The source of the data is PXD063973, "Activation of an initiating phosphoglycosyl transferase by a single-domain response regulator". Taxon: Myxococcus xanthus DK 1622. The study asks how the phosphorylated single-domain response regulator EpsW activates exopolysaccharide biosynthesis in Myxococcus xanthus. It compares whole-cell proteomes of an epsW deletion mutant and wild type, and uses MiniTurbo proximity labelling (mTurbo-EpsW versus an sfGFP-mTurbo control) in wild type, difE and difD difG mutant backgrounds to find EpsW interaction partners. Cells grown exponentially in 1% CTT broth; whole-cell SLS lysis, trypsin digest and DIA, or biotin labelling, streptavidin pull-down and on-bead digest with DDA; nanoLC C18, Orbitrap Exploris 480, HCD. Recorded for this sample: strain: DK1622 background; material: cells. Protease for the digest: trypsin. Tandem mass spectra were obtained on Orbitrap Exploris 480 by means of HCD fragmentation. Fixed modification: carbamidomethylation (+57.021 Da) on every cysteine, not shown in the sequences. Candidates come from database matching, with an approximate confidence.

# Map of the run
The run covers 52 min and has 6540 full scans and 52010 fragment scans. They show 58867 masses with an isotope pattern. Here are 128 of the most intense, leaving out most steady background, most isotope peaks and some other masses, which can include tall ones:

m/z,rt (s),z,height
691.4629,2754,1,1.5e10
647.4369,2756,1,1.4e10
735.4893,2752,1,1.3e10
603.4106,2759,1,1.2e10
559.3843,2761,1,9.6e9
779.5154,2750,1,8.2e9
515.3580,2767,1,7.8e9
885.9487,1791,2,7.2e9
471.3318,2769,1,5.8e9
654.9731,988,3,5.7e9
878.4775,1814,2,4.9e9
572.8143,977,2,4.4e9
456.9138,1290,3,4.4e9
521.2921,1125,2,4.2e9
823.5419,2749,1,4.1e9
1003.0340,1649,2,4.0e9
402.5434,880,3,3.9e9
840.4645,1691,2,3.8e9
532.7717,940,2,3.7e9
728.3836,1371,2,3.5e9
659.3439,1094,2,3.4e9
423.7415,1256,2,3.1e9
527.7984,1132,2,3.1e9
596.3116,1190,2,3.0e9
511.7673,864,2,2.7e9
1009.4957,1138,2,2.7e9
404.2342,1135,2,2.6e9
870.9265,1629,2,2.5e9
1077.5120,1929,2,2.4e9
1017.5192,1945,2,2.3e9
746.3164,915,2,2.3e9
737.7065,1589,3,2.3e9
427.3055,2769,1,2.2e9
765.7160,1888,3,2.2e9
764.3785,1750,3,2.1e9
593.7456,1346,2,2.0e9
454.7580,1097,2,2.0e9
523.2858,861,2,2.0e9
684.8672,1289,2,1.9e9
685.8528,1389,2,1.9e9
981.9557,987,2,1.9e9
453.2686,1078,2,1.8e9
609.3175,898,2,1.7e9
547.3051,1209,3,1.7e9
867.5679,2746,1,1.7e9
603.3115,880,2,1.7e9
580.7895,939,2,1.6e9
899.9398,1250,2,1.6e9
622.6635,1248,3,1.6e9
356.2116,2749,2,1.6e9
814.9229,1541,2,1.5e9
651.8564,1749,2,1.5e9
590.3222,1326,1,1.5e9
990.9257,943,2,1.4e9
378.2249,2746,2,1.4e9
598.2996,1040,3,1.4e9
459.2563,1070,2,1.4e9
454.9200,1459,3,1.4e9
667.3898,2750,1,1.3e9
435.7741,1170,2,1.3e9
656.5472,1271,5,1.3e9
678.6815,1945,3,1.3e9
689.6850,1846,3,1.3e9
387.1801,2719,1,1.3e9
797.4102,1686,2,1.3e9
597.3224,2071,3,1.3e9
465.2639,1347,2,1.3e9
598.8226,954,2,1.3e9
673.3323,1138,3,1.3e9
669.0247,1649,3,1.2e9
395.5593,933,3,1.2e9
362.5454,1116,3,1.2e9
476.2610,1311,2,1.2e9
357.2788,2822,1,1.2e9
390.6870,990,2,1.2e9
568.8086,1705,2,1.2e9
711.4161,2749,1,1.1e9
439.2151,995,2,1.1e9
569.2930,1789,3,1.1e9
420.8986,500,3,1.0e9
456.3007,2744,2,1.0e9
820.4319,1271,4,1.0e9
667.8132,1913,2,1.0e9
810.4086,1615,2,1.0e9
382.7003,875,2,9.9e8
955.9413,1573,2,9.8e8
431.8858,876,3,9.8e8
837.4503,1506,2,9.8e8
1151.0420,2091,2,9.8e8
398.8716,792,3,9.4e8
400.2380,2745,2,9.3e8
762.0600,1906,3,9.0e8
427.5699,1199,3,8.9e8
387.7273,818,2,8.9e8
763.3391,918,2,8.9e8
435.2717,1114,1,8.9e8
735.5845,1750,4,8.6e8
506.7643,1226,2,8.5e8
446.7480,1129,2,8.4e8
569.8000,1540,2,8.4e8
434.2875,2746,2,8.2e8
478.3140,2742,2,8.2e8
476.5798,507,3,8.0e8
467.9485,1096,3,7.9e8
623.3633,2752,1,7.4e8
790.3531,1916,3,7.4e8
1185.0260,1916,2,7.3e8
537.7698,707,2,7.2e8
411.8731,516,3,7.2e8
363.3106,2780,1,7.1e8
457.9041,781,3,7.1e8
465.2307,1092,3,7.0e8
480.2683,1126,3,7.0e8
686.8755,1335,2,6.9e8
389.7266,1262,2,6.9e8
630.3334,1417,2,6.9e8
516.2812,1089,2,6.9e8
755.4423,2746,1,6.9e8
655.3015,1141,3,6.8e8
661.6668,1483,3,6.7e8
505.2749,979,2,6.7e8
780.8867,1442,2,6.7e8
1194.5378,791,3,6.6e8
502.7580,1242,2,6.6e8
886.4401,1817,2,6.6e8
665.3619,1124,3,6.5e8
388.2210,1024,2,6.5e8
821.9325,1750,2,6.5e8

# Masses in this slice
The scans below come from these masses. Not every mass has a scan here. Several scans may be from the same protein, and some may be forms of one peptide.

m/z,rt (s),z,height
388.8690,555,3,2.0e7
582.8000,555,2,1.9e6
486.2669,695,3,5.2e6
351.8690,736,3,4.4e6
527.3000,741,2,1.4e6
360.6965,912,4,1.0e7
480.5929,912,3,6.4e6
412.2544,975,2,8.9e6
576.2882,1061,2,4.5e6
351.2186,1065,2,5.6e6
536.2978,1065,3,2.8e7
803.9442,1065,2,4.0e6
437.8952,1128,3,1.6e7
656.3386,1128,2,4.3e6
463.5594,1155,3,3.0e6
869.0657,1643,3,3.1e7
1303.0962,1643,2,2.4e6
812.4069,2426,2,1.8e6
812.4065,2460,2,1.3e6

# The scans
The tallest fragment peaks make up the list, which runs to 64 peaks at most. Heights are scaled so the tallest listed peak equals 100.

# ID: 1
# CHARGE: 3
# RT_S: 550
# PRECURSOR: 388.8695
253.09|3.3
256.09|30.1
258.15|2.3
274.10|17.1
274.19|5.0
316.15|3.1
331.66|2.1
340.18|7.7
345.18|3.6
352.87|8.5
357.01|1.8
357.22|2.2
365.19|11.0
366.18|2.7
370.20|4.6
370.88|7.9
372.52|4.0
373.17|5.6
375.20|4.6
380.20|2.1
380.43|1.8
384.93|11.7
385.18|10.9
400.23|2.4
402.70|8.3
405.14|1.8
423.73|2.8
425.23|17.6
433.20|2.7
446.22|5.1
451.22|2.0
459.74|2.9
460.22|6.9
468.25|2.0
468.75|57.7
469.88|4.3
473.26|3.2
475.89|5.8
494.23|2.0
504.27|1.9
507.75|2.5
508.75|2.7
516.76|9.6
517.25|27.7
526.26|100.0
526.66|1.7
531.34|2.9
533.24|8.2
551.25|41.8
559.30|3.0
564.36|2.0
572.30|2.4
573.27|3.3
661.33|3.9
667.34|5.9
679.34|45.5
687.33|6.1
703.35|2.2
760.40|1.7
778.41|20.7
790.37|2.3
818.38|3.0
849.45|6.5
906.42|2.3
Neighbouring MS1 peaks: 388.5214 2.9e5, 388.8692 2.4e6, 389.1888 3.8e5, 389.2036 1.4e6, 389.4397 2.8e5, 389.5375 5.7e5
Fragment annotation: 365.19 = y(3), 494.23 = y(4), 551.25 = y(5), 679.34 = y(6), 340.18 = y(6)++, 778.41 = y(7), 849.45 = y(8), 425.23 = y(8)++, 468.75 = y(9)++, 526.26 = y(10)++, 316.15 = b(3), 533.24 = y(5)-H2O, 661.33 = y(6)-H2O, 331.66 = y(6)-NH3++, 760.40 = y(7)-H2O, 459.74 = y(9)-H2O++, 517.25 = y(10)-H2O++, 256.09 = internal DSA-H2O, 258.15 = internal SAV, 274.10 = internal DSA, 373.17 = internal DSAV, 405.14 = internal GEMS
Candidates, best first:
* IDSAVKGEMSK (0.99)
From: Lon protease 2 (lon2, P36774)

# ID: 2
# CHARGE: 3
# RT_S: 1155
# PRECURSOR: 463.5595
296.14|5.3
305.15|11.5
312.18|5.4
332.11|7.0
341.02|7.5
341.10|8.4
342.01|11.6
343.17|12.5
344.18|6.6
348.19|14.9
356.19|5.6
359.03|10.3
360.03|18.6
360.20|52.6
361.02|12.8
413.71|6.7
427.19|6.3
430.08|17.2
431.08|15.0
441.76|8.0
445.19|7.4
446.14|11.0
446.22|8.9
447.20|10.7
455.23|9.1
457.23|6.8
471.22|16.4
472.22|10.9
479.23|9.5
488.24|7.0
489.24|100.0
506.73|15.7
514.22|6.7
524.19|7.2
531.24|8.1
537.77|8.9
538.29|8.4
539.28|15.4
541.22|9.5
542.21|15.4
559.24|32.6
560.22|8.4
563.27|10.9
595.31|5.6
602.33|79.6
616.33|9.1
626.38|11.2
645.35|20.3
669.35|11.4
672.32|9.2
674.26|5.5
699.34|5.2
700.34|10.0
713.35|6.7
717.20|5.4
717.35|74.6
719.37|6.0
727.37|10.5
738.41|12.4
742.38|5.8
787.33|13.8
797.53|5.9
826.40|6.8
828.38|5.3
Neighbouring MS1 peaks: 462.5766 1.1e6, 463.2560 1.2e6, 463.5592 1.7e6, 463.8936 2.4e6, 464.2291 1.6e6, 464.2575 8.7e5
Fragment annotation: 360.20 = y(3), 489.24 = y(4), 602.33 = y(5), 717.35 = y(6), 445.19 = b(4), 559.24 = b(5), 672.32 = b(6), 343.17 = y(3)-NH3, 472.22 = y(4)-NH3, 699.34 = y(6)-H2O, 542.21 = b(5)-NH3, 332.11 = internal SED
Candidates, best first:
* ISEDNLDIENAR (0.50)
* LSEDNLDIENAR (0.50)
The sequence fits with Ile and with Leu.
From: Lon protease 2 (lon2, P36774)

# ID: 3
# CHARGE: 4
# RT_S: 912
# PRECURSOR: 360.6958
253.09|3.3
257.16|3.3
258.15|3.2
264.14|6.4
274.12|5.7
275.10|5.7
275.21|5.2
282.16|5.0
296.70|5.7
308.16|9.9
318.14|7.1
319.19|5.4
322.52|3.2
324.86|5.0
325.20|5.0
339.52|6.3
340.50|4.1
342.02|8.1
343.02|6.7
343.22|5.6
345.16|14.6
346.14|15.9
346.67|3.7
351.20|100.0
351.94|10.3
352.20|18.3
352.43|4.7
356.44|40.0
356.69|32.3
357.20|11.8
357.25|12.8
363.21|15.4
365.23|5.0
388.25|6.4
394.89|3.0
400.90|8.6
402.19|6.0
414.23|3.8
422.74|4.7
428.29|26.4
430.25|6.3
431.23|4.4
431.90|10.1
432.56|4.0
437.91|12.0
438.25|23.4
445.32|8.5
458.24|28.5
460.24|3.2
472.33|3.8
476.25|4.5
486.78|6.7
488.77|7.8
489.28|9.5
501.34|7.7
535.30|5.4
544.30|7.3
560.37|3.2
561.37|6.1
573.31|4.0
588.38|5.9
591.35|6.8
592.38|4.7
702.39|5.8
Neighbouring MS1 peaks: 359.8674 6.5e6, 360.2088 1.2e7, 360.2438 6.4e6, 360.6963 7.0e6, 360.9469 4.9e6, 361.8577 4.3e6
Fragment annotation: 275.21 = y(2), 445.32 = y(4), 592.38 = y(5), 296.70 = y(5)++, 365.23 = y(6)++, 422.74 = y(7)++, 282.16 = y(7)+++, 486.78 = y(8)++, 324.86 = y(8)+++, 544.30 = y(9)++, 363.21 = y(9)+++, 400.90 = y(10)+++, 428.29 = y(4)-NH3, 535.30 = y(9)-H2O++, 356.44 = precursor-NH3++++, 325.20 = y(8)+++ M+1, 356.69 = precursor-NH3++++ M+1
Candidates, best first:
* (pyro)-QQLDKDHFGIKK (0.99)
From: Lon protease 2 (lon2, P36774)

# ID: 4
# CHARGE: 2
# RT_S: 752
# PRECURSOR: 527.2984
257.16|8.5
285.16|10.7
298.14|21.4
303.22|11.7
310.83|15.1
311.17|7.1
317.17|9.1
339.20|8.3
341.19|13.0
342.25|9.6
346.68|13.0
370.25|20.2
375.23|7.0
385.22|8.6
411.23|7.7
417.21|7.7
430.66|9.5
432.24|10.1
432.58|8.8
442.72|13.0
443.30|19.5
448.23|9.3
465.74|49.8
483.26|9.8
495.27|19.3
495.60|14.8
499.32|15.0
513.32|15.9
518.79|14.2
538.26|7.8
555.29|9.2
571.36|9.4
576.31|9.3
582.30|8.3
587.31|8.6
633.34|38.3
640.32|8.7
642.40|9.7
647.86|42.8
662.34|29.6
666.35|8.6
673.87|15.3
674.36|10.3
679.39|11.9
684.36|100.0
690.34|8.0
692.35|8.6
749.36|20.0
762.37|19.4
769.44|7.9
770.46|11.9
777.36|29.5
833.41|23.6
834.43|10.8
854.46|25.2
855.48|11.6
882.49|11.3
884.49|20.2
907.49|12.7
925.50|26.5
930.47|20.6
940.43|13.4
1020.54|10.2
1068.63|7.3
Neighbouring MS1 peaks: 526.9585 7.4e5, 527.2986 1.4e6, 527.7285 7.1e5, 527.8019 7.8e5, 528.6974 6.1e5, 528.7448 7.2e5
Fragment annotation: 375.23 = y(3), 587.31 = y(5), 684.36 = y(6), 854.46 = y(8), 925.50 = y(9), 257.16 = b(3), 370.25 = b(4), 679.39 = b(7), 907.49 = b(9), 666.35 = y(6)-H2O, 662.34 = b(7)-NH3, 342.25 = a(4), 518.79 = precursor-NH3++, 339.20 = internal AGLP
Candidates, best first:
* KAGLPPDVEK (0.99)
From: Lon protease 2 (lon2, P36774)

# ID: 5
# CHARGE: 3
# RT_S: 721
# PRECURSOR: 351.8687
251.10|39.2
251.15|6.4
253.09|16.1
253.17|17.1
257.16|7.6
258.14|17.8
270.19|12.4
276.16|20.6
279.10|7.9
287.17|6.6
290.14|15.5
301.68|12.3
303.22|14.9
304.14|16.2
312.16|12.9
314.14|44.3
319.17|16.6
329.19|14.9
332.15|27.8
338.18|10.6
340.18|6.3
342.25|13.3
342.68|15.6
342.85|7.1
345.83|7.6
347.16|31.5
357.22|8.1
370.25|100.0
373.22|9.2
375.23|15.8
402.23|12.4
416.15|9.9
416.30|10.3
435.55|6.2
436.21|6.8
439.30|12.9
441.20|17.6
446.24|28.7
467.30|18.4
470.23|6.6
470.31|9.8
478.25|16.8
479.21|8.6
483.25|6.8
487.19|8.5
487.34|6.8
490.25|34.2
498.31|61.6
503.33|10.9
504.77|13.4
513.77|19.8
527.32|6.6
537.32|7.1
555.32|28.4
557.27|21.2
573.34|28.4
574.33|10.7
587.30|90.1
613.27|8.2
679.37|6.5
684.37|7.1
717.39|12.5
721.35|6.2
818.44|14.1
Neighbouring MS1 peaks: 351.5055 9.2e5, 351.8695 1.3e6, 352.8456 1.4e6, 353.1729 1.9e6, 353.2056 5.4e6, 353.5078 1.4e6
The same neutral mass as scan 4, in a different charge state. The peaks in common include that scan's b(3), b(4), b(7), y(3), y(5) and y(6).
Fragment annotation: 276.16 = y(2), 375.23 = y(3), 490.25 = y(4), 587.30 = y(5), 684.37 = y(6), 342.68 = y(6)++, 257.16 = b(3), 370.25 = b(4), 467.30 = b(5), 679.37 = b(7), 258.14 = y(2)-H2O, 342.25 = a(4), 439.30 = a(5), 312.16 = internal PDV, 441.20 = internal PDVE
Candidates, best first:
* KAGLPPDVEK (0.99)
From: Lon protease 2 (lon2, P36774)

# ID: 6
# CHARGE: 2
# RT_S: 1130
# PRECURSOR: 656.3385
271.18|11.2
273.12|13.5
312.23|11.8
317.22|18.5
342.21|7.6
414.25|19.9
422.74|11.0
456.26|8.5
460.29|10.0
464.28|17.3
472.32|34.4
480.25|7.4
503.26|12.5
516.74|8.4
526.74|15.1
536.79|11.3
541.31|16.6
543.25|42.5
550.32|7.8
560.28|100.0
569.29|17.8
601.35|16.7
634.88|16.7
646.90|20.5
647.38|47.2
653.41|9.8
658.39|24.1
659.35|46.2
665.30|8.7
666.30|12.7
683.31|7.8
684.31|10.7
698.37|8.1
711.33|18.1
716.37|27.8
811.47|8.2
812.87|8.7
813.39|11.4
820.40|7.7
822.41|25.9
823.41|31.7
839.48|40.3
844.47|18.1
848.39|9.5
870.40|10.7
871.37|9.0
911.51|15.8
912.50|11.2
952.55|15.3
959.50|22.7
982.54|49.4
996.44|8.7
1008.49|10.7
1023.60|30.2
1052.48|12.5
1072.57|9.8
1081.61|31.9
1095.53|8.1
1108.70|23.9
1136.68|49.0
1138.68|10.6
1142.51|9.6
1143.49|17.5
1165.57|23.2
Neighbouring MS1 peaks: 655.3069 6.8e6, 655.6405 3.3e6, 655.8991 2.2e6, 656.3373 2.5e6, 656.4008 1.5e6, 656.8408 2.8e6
Compared with scan 3, the neutral mass is about 128.09 Da lighter. Moved by the same mass, divided by the ion's charge: scan 3's y(4) to 317.22 (y(3) here), y(5) to 464.28 (y(4) here), y(8)++ to 422.74 (y(7)++ here), y(9)++ to 480.25 (y(8)++ here).
Fragment annotation: 317.22 = y(3), 464.28 = y(4), 601.35 = y(5), 716.37 = y(6), 844.47 = y(7), 422.74 = y(7)++, 959.50 = y(8), 480.25 = y(8)++, 1072.57 = y(9), 536.79 = y(9)++, 711.33 = b(6), 848.39 = b(7), 1052.48 = b(9), 526.74 = b(9)++, 1165.57 = b(10), 698.37 = y(6)-H2O
Candidates, best first:
* (pyro)-QQLDKDHFGIK (0.99)
From: Lon protease 2 (lon2, P36774)
Probably mixed in: VLVANRGEIAIR/2 at m/z 655.90, with 312.23 = b(3), 472.32 = y(4), 653.41 = b(6), 839.48 = b(8), 952.55 = b(9), 1023.60 = b(10), 1136.68 = b(11)

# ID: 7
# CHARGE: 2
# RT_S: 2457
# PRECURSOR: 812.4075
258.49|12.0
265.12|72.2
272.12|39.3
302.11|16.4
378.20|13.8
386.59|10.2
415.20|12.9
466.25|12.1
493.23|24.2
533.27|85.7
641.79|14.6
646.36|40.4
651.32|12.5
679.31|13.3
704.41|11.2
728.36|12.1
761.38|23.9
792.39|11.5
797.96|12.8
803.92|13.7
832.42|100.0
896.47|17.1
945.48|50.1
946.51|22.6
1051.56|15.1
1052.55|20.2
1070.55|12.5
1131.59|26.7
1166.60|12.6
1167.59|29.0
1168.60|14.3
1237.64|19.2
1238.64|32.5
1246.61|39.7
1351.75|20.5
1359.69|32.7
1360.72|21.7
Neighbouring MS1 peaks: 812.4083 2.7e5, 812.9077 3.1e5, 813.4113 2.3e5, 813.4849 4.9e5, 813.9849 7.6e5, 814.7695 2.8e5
Fragment annotation: 533.27 = y(4), 646.36 = y(5), 761.38 = y(6), 832.42 = y(7), 1131.59 = y(9), 1246.61 = y(10), 1359.69 = y(11), 265.12 = b(2), 378.20 = b(3), 493.23 = b(4), 679.31 = b(5), 792.39 = b(6), 302.11 = internal DW
Candidates, best first:
* TYLDWIADLPW(diox)AK (0.85)
From: Lon protease 2 (lon2, P36774)

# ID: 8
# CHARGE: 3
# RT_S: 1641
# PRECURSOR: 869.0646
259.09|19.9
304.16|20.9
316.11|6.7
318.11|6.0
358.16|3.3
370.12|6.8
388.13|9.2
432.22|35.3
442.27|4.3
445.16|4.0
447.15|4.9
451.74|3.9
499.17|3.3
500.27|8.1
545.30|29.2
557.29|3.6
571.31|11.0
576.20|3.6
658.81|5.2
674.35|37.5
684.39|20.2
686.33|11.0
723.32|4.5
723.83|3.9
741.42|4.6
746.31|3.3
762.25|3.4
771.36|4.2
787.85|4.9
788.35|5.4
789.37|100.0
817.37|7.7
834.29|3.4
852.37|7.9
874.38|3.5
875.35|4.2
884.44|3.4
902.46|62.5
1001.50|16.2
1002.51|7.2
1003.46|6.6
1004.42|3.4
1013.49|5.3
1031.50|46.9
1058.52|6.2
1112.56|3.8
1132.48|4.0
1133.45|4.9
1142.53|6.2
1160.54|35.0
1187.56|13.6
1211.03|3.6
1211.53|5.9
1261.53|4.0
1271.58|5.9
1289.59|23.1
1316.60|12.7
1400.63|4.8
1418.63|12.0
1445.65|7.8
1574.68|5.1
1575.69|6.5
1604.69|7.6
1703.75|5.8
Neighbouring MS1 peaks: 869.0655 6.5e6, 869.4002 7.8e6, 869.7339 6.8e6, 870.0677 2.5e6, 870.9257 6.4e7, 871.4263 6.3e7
Fragment annotation: 304.16 = y(2), 432.22 = y(3), 545.30 = y(4), 674.35 = y(5), 789.37 = y(6), 902.46 = y(7), 451.74 = y(7)++, 1031.50 = y(8), 1160.54 = y(9), 1289.59 = y(10), 1418.63 = y(11), 1604.69 = y(13), 1211.03 = y(20)++, 442.27 = b(4), 571.31 = b(5), 684.39 = b(6), 741.42 = b(7), 1001.50 = b(9), 1058.52 = b(10), 1187.56 = b(11), 1316.60 = b(12), 658.81 = b(12)++, 1445.65 = b(13), 1574.68 = b(14), 787.85 = b(14)++, 1703.75 = b(15), 852.37 = b(15)++, 771.36 = y(6)-H2O, 1013.49 = y(8)-H2O, 1142.53 = y(9)-H2O, 1271.58 = y(10)-H2O, 1400.63 = y(11)-H2O, 259.09 = internal EE, 316.11 = internal GEE, 318.11 = internal GEM, 358.16 = internal ELD, 370.12 = internal EEE-H2O, 388.13 = internal EEE, 445.16 = internal GEEE, 447.15 = internal EMGE, 500.27 = internal IKEE, 788.35 = b(14)++ M+1, 1211.53 = y(20)++ M+1, 1575.69 = b(14) M+1
Candidates, best first:
* AIKEELGEMGEEEEELDELQER (0.99)
From: Lon protease 2 (lon2, P36774)

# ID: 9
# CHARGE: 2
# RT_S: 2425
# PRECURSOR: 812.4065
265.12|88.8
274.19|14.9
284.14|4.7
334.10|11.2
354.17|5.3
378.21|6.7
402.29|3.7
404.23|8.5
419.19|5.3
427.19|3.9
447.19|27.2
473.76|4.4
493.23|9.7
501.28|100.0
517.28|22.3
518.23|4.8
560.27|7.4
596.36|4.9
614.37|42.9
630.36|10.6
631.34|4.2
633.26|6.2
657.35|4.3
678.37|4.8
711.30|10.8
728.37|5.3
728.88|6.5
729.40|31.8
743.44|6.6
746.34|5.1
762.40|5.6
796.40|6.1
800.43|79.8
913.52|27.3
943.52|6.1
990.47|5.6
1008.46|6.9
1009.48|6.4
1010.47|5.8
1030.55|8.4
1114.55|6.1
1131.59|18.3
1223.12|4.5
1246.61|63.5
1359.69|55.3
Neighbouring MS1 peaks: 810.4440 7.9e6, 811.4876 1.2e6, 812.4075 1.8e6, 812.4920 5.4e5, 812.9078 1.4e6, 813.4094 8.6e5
The same precursor as scan 7. A modification may sit on another residue here, which would move the fragments between the two sites. Shared peaks include scan 7's b(2), b(3), b(4), y(9), y(10) and y(11).
Fragment annotation: 404.23 = y(3), 501.28 = y(4), 614.37 = y(5), 729.40 = y(6), 800.43 = y(7), 913.52 = y(8), 1131.59 = y(9), 1246.61 = y(10), 1359.69 = y(11), 265.12 = b(2), 378.21 = b(3), 493.23 = b(4), 711.30 = b(5), 1114.55 = y(9)-NH3, 334.10 = internal DW(diox), 447.19 = internal LDW(diox), 560.27 = internal LDW(diox)I
Candidates, best first:
* TYLDW(diox)IADLPWAK (0.90)
From: Lon protease 2 (lon2, P36774)

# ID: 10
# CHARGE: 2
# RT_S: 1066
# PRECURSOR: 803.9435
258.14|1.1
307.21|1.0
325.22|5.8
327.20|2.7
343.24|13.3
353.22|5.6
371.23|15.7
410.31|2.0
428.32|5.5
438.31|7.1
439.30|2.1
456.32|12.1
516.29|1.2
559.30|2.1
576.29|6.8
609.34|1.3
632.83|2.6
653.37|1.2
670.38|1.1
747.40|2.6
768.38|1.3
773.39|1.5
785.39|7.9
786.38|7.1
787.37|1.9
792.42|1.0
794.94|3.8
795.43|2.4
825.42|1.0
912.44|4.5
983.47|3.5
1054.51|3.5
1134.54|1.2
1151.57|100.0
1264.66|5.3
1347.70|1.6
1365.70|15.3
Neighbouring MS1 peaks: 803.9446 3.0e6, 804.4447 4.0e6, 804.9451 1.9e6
Fragment annotation: 609.34 = y(5), 825.42 = y(7), 912.44 = y(8), 983.47 = y(9), 1054.51 = y(10), 1151.57 = y(11), 576.29 = y(11)++, 1264.66 = y(12), 632.83 = y(12)++, 1365.70 = y(13), 747.40 = y(14)++, 343.24 = b(3), 456.32 = b(4), 1134.54 = y(11)-NH3, 1347.70 = y(13)-H2O, 325.22 = b(3)-H2O, 438.31 = b(4)-H2O, 439.30 = b(4)-NH3, 428.32 = a(4), 794.94 = precursor-H2O++, 795.43 = precursor-NH3++, 353.22 = internal IPAA
Candidates, best first:
* LKTIPAASSEYTVAR (0.99)
From: Lon protease 2 (lon2, P36774)

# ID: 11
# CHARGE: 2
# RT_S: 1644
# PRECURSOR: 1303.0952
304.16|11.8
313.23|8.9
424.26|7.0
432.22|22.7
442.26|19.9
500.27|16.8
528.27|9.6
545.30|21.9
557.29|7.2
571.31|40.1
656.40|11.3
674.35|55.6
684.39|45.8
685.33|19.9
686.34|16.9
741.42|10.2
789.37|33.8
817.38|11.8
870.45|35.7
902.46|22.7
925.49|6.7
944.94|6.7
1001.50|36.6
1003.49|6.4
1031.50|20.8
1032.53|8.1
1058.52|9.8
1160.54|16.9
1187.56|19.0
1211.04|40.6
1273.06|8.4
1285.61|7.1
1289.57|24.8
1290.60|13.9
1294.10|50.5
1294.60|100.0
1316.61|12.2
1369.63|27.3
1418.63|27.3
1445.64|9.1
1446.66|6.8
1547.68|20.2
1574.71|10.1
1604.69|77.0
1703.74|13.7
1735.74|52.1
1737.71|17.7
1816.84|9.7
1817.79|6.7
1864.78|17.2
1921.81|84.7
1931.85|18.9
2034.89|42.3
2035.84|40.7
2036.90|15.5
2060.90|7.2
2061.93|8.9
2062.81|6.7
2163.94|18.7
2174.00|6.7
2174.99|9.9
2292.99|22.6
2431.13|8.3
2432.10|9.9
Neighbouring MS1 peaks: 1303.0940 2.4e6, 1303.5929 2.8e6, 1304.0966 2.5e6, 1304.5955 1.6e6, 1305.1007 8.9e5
The same neutral mass as scan 8, at another charge and at about the same time. Recurring here: that scan's y(6), y(7), y(8), y(9), y(10), y(11), y(13) and y(20)++.
Fragment annotation: 304.16 = y(2), 432.22 = y(3), 545.30 = y(4), 674.35 = y(5), 789.37 = y(6), 902.46 = y(7), 1031.50 = y(8), 1160.54 = y(9), 1289.57 = y(10), 1418.63 = y(11), 1547.68 = y(12), 1604.69 = y(13), 1735.74 = y(14), 1864.78 = y(15), 1921.81 = y(16), 2034.89 = y(17), 2163.94 = y(18), 2292.99 = y(19), 1211.04 = y(20)++, 313.23 = b(3), 442.26 = b(4), 571.31 = b(5), 684.39 = b(6), 741.42 = b(7), 870.45 = b(8), 1001.50 = b(9), 1058.52 = b(10), 1187.56 = b(11), 1316.61 = b(12), 1445.64 = b(13), 1574.71 = b(14), 1703.74 = b(15), 1816.84 = b(16), 1931.85 = b(17), 2060.90 = b(18), 2174.00 = b(19), 424.26 = b(4)-H2O, 656.40 = a(6), 1294.10 = precursor-H2O++, 1294.60 = precursor-NH3++, 500.27 = internal IKEE, 2174.99 = b(19) M+1
Candidates, best first:
* AIKEELGEMGEEEEELDELQER (0.99)
From: Lon protease 2 (lon2, P36774)

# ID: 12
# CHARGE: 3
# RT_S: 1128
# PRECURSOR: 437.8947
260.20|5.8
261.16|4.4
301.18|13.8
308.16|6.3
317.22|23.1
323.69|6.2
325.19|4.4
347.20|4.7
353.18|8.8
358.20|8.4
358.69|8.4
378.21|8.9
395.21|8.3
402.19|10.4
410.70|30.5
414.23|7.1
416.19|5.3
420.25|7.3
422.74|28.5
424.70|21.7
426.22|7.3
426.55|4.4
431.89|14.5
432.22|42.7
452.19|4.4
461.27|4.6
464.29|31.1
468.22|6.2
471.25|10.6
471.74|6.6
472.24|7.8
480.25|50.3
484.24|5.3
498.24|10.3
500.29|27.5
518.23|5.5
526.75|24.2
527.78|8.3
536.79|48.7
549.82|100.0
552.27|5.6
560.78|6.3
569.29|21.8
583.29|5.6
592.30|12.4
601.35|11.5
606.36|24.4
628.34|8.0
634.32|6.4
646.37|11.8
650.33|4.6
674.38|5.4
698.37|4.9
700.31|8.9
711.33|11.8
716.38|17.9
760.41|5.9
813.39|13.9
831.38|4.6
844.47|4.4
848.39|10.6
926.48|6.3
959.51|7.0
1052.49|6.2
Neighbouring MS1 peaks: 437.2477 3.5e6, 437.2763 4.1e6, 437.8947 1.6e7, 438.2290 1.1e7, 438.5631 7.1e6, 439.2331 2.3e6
Same neutral mass as scan 6, in a different charge state and at about the same time. Shared peaks include that scan's y(4), y(5), y(6), y(7), y(7)++, y(8), y(8)++ and y(9)++.
Fragment annotation: 260.20 = y(2), 317.22 = y(3), 464.29 = y(4), 601.35 = y(5), 301.18 = y(5)++, 716.38 = y(6), 358.69 = y(6)++, 844.47 = y(7), 422.74 = y(7)++, 959.51 = y(8), 480.25 = y(8)++, 536.79 = y(9)++, 358.20 = y(9)+++, 353.18 = b(3), 711.33 = b(6), 848.39 = b(7), 424.70 = b(7)++, 498.24 = b(8)++, 1052.49 = b(9), 526.75 = b(9)++, 583.29 = b(10)++, 698.37 = y(6)-H2O, 414.23 = y(7)-NH3++, 471.25 = y(8)-H2O++, 471.74 = y(8)-NH3++, 527.78 = y(9)-H2O++, 518.23 = b(9)-NH3++, 325.19 = a(3), 431.89 = precursor-H2O+++, 432.22 = precursor-NH3+++, 472.24 = internal LDKD
Candidates, best first:
* (pyro)-QQLDKDHFGIK (0.99)
From: Lon protease 2 (lon2, P36774)

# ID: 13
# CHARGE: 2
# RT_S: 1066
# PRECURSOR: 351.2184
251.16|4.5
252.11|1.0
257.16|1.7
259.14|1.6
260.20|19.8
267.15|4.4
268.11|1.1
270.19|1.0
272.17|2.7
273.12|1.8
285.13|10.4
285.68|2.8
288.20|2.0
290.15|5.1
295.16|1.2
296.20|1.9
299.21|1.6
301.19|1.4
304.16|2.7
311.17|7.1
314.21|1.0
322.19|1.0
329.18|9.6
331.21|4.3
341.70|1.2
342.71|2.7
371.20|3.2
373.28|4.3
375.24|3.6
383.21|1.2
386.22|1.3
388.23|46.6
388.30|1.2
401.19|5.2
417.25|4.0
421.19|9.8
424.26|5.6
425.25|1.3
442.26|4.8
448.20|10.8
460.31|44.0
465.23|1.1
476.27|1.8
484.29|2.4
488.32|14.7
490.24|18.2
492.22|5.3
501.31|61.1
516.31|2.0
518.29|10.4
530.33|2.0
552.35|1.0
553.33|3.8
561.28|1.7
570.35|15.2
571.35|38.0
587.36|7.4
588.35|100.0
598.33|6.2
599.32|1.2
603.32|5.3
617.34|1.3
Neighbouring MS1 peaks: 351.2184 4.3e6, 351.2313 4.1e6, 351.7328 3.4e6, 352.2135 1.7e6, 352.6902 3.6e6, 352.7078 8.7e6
Fragment annotation: 331.21 = y(3), 388.23 = y(4), 501.31 = y(5), 251.16 = y(5)++, 588.35 = y(6), 314.21 = b(3), 257.16 = y(2)-NH3, 371.20 = y(4)-NH3, 484.29 = y(5)-NH3, 296.20 = b(3)-H2O, 342.71 = precursor-NH3++
Candidates, best first:
* LSLGGVR (0.55)
From: Lon protease 2 (lon2, P36774) (or a close relative), if the peptide is right
Probably mixed in: FHYIAMDR/3 at m/z 351.50, with 285.13 = b(2), 290.15 = y(2), 421.19 = y(3), 448.20 = b(3), 492.22 = y(4), 561.28 = b(4)

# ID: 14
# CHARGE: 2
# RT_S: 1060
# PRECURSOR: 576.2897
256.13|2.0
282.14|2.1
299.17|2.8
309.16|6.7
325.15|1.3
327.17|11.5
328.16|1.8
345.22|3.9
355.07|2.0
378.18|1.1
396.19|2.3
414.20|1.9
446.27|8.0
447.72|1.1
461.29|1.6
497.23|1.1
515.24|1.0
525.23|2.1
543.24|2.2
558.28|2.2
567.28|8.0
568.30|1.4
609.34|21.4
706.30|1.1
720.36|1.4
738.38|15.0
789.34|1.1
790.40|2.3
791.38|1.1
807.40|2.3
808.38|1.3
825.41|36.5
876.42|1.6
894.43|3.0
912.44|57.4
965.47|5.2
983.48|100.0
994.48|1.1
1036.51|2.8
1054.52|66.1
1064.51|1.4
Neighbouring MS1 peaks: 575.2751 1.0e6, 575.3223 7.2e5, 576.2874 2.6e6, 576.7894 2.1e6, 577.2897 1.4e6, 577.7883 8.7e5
Relative to scan 10, the neutral mass is about 455.31 Da lighter. Shared peaks include scan 10's y(5), y(7), y(8), y(9) and y(10).
Fragment annotation: 345.22 = y(3), 446.27 = y(4), 609.34 = y(5), 738.38 = y(6), 825.41 = y(7), 912.44 = y(8), 983.48 = y(9), 1054.52 = y(10), 327.17 = b(4), 414.20 = b(5), 543.24 = b(6), 706.30 = b(7), 720.36 = y(6)-H2O, 807.40 = y(7)-H2O, 808.38 = y(7)-NH3, 894.43 = y(8)-H2O, 447.72 = y(8)-H2O++, 965.47 = y(9)-H2O, 1036.51 = y(10)-H2O, 309.16 = b(4)-H2O, 396.19 = b(5)-H2O, 525.23 = b(6)-H2O, 789.34 = b(8)-H2O, 299.17 = a(4), 515.24 = a(6), 567.28 = precursor-H2O++
Candidates, best first:
* PAASSEYTVAR (0.99)
From: Lon protease 2 (lon2, P36774)

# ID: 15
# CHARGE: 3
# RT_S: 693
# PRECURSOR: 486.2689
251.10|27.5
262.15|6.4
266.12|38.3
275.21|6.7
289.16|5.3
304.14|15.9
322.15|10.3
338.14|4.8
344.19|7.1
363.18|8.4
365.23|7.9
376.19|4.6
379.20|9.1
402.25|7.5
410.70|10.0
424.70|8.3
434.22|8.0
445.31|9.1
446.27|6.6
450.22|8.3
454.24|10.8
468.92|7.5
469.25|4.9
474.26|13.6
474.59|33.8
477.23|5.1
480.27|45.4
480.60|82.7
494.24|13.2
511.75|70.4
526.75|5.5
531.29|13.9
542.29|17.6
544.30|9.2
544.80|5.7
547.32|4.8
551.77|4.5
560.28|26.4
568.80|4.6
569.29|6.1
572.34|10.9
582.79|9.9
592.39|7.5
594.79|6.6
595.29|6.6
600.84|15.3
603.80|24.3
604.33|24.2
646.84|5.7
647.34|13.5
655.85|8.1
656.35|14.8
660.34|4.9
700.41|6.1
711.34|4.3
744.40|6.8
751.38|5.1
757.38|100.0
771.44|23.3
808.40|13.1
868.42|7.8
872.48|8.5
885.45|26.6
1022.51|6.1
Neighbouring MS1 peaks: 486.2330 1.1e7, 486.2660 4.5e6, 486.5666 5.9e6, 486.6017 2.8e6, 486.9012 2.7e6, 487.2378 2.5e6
Compared with scan 3, the neutral mass is about 17.03 Da heavier. Shared peaks include that scan's y(2), y(4), y(6)++ and y(9)++.
Fragment annotation: 275.21 = y(2), 445.31 = y(4), 365.23 = y(6)++, 544.30 = y(9)++, 600.84 = y(10)++, 655.85 = b(11)++, 711.34 = b(6)-NH3, 424.70 = b(7)-NH3++, 526.75 = b(9)-NH3++, 582.79 = b(10)-H2O++, 646.84 = b(11)-H2O++, 647.34 = b(11)-NH3++, 480.27 = precursor-H2O+++, 480.60 = precursor-NH3+++
Candidates, best first:
* QQLDKDHFGIKK (0.99)
From: Lon protease 2 (lon2, P36774)
Probably mixed in: YGM(ox)GTAISR/2 at m/z 486.23, with 262.15 = y(2), 446.27 = y(4), 547.32 = y(5), 751.38 = y(7), 808.40 = y(8)

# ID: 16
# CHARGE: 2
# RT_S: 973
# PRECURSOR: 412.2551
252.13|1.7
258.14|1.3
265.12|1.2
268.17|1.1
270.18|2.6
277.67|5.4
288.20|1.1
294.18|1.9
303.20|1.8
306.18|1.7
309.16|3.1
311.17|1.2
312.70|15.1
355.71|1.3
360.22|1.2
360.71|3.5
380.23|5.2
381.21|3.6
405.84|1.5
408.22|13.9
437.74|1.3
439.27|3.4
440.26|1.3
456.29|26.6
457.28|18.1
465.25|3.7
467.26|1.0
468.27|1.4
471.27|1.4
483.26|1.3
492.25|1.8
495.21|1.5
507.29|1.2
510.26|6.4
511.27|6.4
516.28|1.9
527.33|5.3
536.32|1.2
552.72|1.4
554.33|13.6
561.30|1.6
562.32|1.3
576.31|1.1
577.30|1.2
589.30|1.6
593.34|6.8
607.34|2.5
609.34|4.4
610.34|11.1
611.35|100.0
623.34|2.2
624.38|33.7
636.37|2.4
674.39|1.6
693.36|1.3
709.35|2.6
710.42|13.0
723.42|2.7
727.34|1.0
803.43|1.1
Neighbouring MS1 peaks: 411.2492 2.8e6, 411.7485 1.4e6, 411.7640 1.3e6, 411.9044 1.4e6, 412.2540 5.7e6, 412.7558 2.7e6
Fragment annotation: 303.20 = y(3), 360.22 = y(4), 457.28 = y(5), 554.33 = y(6), 277.67 = y(6)++, 611.35 = y(7), 306.18 = y(7)++, 710.42 = y(8), 355.71 = y(8)++, 270.18 = b(3), 252.13 = internal GPP, 309.16 = internal GPPG, 311.17 = internal PGVG, 408.22 = internal PPGVG
Candidates, best first:
* LVGPPGVGK (0.99)
From: Lon protease 2 (lon2, P36774)

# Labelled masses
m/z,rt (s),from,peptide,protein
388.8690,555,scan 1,IDSAVKGEMSK,lon2
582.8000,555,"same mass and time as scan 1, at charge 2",IDSAVKGEMSK,lon2
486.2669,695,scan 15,QQLDKDHFGIKK,lon2
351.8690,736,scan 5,KAGLPPDVEK,lon2
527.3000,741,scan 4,KAGLPPDVEK,lon2
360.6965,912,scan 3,(pyro)-QQLDKDHFGIKK,lon2
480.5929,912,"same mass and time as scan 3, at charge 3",(pyro)-QQLDKDHFGIKK,lon2
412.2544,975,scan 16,LVGPPGVGK,lon2
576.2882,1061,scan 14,PAASSEYTVAR,lon2
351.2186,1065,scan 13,LSLGGVR (uncertain),"lon2 (or a close relative), if the peptide is right"
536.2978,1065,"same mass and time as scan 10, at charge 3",LKTIPAASSEYTVAR,lon2
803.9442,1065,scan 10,LKTIPAASSEYTVAR,lon2
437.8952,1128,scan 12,(pyro)-QQLDKDHFGIK,lon2
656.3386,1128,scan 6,(pyro)-QQLDKDHFGIK,lon2
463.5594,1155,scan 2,ISEDNLDIENAR (I or L uncertain),lon2
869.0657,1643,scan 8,AIKEELGEMGEEEEELDELQER,lon2
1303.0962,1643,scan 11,AIKEELGEMGEEEEELDELQER,lon2
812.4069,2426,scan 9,TYLDW(diox)IADLPWAK,lon2
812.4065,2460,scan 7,TYLDWIADLPW(diox)AK,lon2

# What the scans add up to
- Scans 1, 2, 3, 4, 5, 6, 7, 8, 9, 10, 11, 12, 14, 15 and 16: 10 peptides of Lon protease 2 (lon2, P36774). These scans cover residues 236-246, 259-280, 283-292, 301-352 and 377-385 of its 827 residues. Scan 13 may belong here too.